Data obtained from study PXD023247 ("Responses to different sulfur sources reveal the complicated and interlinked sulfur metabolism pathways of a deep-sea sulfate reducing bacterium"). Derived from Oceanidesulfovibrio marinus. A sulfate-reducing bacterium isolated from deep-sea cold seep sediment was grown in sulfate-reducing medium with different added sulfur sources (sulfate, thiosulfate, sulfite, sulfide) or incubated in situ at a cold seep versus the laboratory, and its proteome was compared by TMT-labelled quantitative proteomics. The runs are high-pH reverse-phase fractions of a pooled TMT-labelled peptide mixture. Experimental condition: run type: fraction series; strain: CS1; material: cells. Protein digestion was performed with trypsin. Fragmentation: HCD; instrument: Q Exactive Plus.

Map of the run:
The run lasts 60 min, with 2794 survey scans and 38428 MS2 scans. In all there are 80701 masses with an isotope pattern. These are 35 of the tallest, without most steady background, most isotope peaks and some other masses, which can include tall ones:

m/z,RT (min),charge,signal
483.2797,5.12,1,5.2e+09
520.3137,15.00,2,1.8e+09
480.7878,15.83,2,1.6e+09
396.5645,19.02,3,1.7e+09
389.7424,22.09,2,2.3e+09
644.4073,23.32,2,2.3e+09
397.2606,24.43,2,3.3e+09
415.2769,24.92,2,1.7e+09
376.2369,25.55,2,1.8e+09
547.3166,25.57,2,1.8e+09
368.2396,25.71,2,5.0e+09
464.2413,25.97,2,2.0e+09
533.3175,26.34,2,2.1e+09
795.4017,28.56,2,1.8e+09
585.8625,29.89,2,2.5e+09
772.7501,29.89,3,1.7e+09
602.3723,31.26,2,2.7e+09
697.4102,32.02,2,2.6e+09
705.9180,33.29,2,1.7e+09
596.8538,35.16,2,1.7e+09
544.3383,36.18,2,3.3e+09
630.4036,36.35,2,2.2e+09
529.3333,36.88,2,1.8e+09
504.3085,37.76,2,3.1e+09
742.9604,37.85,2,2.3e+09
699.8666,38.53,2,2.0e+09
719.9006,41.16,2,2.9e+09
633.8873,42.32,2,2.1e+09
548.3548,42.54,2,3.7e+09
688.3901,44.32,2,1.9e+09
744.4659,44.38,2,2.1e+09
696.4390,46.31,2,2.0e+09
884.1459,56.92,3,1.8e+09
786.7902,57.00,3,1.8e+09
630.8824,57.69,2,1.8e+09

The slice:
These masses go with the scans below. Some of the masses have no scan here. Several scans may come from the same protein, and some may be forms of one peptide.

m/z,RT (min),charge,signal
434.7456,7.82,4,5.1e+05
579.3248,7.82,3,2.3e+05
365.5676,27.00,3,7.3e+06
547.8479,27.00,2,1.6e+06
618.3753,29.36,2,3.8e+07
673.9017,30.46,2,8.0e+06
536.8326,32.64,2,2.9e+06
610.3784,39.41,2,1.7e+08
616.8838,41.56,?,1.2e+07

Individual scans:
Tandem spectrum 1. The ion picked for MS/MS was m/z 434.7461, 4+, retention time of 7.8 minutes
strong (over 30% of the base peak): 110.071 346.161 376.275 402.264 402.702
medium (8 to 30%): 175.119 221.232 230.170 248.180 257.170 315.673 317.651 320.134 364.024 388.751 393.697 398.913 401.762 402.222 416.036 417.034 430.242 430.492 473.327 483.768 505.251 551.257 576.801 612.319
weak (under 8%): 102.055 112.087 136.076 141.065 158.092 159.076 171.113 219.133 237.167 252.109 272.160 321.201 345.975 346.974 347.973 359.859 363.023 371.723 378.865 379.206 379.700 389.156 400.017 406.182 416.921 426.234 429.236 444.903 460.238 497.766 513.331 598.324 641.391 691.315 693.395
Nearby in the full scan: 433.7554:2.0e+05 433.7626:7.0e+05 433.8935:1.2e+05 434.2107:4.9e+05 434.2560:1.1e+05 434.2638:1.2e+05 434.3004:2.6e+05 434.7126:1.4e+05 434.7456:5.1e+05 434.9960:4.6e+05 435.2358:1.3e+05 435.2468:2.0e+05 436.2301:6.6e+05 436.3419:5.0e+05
Proposed peptides:
1. (tmt)-REDLNHTGAHK(tmt) [firm, 99%]
Marked peaks:
y1 376.28
y2 513.33
y2²⁺ 257.17
y4 641.39
y4²⁺ 321.20
y5²⁺ 371.72
b3²⁺ 315.67
b5²⁺ 429.24
b6²⁺ 497.77
b8²⁺ 576.80
b9²⁺ 612.32
parent-H2O⁴⁺ 430.24
parent-NH3⁴⁺ 430.49
E immonium 102.06
H immonium 110.07
R-NH3 immonium 112.09
tag ion 230.17

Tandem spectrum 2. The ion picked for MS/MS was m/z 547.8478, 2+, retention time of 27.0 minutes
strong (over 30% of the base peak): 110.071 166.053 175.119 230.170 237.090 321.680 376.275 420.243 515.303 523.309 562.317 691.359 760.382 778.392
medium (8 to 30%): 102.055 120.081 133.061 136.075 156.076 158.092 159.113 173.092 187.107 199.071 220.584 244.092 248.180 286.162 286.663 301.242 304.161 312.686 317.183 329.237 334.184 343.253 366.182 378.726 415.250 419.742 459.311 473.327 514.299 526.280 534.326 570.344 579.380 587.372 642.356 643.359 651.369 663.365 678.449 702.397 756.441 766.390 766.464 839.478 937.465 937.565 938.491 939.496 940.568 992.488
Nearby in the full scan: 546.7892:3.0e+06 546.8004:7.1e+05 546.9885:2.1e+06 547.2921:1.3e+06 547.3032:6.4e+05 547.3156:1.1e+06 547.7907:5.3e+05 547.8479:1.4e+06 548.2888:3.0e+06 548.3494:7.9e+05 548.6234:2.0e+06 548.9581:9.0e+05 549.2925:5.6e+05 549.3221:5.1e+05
Proposed peptides:
1. (tmt)-VHLVLER [good, 90%]
Marked peaks:
y1 175.12
y2 304.16
b1 329.24
b3 579.38
b4 678.45
y1-NH3 158.09
a1 301.24
E immonium 102.06
H immonium 110.07
tag ion 230.17
Further peaks fit a co-eluting peptide: (tmt)-AGGFESVDQM(ox)K(tmt) (3+, m/z 548.29): y1 376.28, b3 415.25, y2 523.31, b4 562.32, y3 651.37, b5 691.36, y4 766.39, b6 778.39, b8 992.49

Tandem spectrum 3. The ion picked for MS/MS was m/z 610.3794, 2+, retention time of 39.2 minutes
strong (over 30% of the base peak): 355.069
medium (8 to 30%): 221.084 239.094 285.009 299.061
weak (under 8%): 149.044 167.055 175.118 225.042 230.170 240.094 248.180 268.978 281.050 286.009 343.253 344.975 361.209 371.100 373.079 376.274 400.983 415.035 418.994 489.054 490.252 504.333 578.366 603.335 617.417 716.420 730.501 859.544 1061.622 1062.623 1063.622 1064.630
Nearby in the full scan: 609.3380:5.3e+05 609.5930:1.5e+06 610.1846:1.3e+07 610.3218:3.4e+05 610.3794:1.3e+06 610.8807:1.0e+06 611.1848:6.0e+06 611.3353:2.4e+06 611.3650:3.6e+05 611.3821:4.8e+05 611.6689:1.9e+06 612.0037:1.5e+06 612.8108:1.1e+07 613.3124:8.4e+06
Proposed peptides:
1. (tmt)-MELLGAK(tmt) [good, 90%]
Marked peaks:
y1 376.27
y3 504.33
y4 617.42
y5 730.50
y6 859.54
b1 361.21
b2 490.25
b3 603.34
b4 716.42
tag ion 230.17

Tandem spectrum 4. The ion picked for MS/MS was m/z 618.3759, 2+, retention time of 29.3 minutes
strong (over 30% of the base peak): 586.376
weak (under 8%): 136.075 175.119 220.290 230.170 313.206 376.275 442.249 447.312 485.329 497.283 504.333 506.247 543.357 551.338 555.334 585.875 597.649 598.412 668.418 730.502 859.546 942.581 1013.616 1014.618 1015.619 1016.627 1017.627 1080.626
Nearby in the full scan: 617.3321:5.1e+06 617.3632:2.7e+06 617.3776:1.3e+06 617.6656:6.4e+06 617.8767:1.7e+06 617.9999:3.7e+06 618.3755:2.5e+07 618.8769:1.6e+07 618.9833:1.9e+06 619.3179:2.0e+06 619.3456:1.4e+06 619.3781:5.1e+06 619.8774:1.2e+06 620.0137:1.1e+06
Relative to scan 3, the neutral mass is about 15.99 Da heavier. Recurring here: that scan's y1, y3, y5 and y6. Shifted by that mass: that scan's b2 to 506.25.
Proposed peptides:
1. (tmt)-M(ox)ELLGAK(tmt) [good, 90%]
Marked peaks:
y1 376.28
y2 447.31
y3 504.33
y5 730.50
y6 859.55
b2 506.25
b2-CH4SO 442.25
b3-CH4SO 555.33
b4-CH4SO 668.42
parent-CH4SO²⁺ 586.38
tag ion 230.17

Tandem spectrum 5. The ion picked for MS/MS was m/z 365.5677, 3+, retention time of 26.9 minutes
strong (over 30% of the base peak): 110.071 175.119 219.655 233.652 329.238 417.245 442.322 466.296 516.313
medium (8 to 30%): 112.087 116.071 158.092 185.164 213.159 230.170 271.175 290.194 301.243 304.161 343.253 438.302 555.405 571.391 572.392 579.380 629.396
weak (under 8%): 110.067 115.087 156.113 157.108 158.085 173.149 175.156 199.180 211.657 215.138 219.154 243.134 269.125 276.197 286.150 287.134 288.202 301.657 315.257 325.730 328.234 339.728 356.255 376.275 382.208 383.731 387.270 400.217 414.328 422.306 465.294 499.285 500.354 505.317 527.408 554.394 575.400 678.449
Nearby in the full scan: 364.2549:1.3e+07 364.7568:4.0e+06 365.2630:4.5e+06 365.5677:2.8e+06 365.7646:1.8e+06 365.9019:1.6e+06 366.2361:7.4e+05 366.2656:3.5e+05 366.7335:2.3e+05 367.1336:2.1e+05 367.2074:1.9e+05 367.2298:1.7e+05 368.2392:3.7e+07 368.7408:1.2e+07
The same neutral mass as scan 2, at another charge and at about the same time. Recurring here: scan 2's b1, b3, b4, y1 and y2.
Proposed peptides:
1. (tmt)-VHLVLER [firm, 99%]
Marked peaks:
y1 175.12
y2 304.16
y3 417.25
y4 516.31
y5 629.40
y6²⁺ 383.73
b1 329.24
b2 466.30
b2²⁺ 233.65
b3 579.38
b3²⁺ 290.19
b4 678.45
b4²⁺ 339.73
y1-H2O 157.11
y1-NH3 158.09
y2-H2O 286.15
y2-NH3 287.13
y3-NH3 400.22
y4-NH3 499.29
a1 301.24
a2 438.30
internal LV-CO 185.16
internal LV 213.16
internal LE-CO 215.14
internal LE 243.13
H immonium 110.07
R-NH3 immonium 112.09
tag ion 230.17

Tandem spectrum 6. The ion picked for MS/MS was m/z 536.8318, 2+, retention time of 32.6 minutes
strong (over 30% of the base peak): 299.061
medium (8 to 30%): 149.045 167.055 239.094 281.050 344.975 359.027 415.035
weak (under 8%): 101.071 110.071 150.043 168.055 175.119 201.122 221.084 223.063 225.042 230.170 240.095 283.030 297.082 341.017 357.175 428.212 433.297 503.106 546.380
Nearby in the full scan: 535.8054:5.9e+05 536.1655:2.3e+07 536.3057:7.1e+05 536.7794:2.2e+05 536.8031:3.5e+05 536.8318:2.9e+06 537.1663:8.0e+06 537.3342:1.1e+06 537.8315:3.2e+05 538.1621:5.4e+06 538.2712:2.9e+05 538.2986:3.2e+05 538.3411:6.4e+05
Proposed peptides:
1. DLQAVIGK(tmt) [fair, 70%]
2. none of these [speculative, 30%]
Marked peaks:
y2 433.30
y3 546.38
b3 357.18
b4 428.21
a2 201.12
Q immonium 101.07
tag ion 230.17

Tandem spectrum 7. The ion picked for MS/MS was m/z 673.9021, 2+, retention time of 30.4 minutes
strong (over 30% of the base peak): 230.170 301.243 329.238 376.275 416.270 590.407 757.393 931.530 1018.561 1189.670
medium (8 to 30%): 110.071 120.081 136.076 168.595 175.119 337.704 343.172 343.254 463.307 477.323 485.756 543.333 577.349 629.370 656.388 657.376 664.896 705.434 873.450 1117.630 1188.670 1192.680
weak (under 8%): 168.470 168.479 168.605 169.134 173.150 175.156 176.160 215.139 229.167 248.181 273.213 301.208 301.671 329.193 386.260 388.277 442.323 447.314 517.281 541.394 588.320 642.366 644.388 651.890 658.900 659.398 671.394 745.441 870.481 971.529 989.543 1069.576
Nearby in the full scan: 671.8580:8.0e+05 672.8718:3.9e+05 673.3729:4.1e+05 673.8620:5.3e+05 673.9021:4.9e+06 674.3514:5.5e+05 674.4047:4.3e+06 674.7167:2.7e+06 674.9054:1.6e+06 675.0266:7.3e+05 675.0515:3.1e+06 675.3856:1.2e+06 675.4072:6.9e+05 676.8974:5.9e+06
Proposed peptides:
1. (tmt)-VSPEDLTK(tmt) [firm, 99%]
Marked peaks:
y1 376.28
y2 477.32
y3 590.41
y4 705.43
y6 931.53
y7 1018.56
b1 329.24
b2 416.27
b4 642.37
b5 757.39
b6 870.48
b7 971.53
a1 301.24
a2 388.28
parent-H2O²⁺ 664.90
internal LT 215.14
tag ion 230.17

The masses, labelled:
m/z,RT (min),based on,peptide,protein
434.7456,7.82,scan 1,(tmt)-REDLNHTGAHK(tmt),trpB
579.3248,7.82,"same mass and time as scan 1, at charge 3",(tmt)-REDLNHTGAHK(tmt),trpB
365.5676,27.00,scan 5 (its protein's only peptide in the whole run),(tmt)-VHLVLER,Uncharacterized protein (A0A6P1ZJ42) (rests on one peptide)
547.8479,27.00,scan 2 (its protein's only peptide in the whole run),(tmt)-VHLVLER,Uncharacterized protein (A0A6P1ZJ42) (rests on one peptide)
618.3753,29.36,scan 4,(tmt)-M(ox)ELLGAK(tmt),trpB
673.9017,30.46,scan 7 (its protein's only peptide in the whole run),(tmt)-VSPEDLTK(tmt),Adenylate cyclase class-I N-terminal domain-containing protein (A0ABX6NIJ5) (rests on one peptide)
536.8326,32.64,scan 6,DLQAVIGK(tmt) (uncertain),"trpB, if the peptide is right"
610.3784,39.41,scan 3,(tmt)-MELLGAK(tmt),trpB
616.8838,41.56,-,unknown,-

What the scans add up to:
- Scans 1, 3 and 4: 2 peptides of Tryptophan synthase beta chain (trpB, A0ABX6NHZ3). These scans cover residues 82-92 and 154-160 of its 402 residues. Scan 6 may belong here too.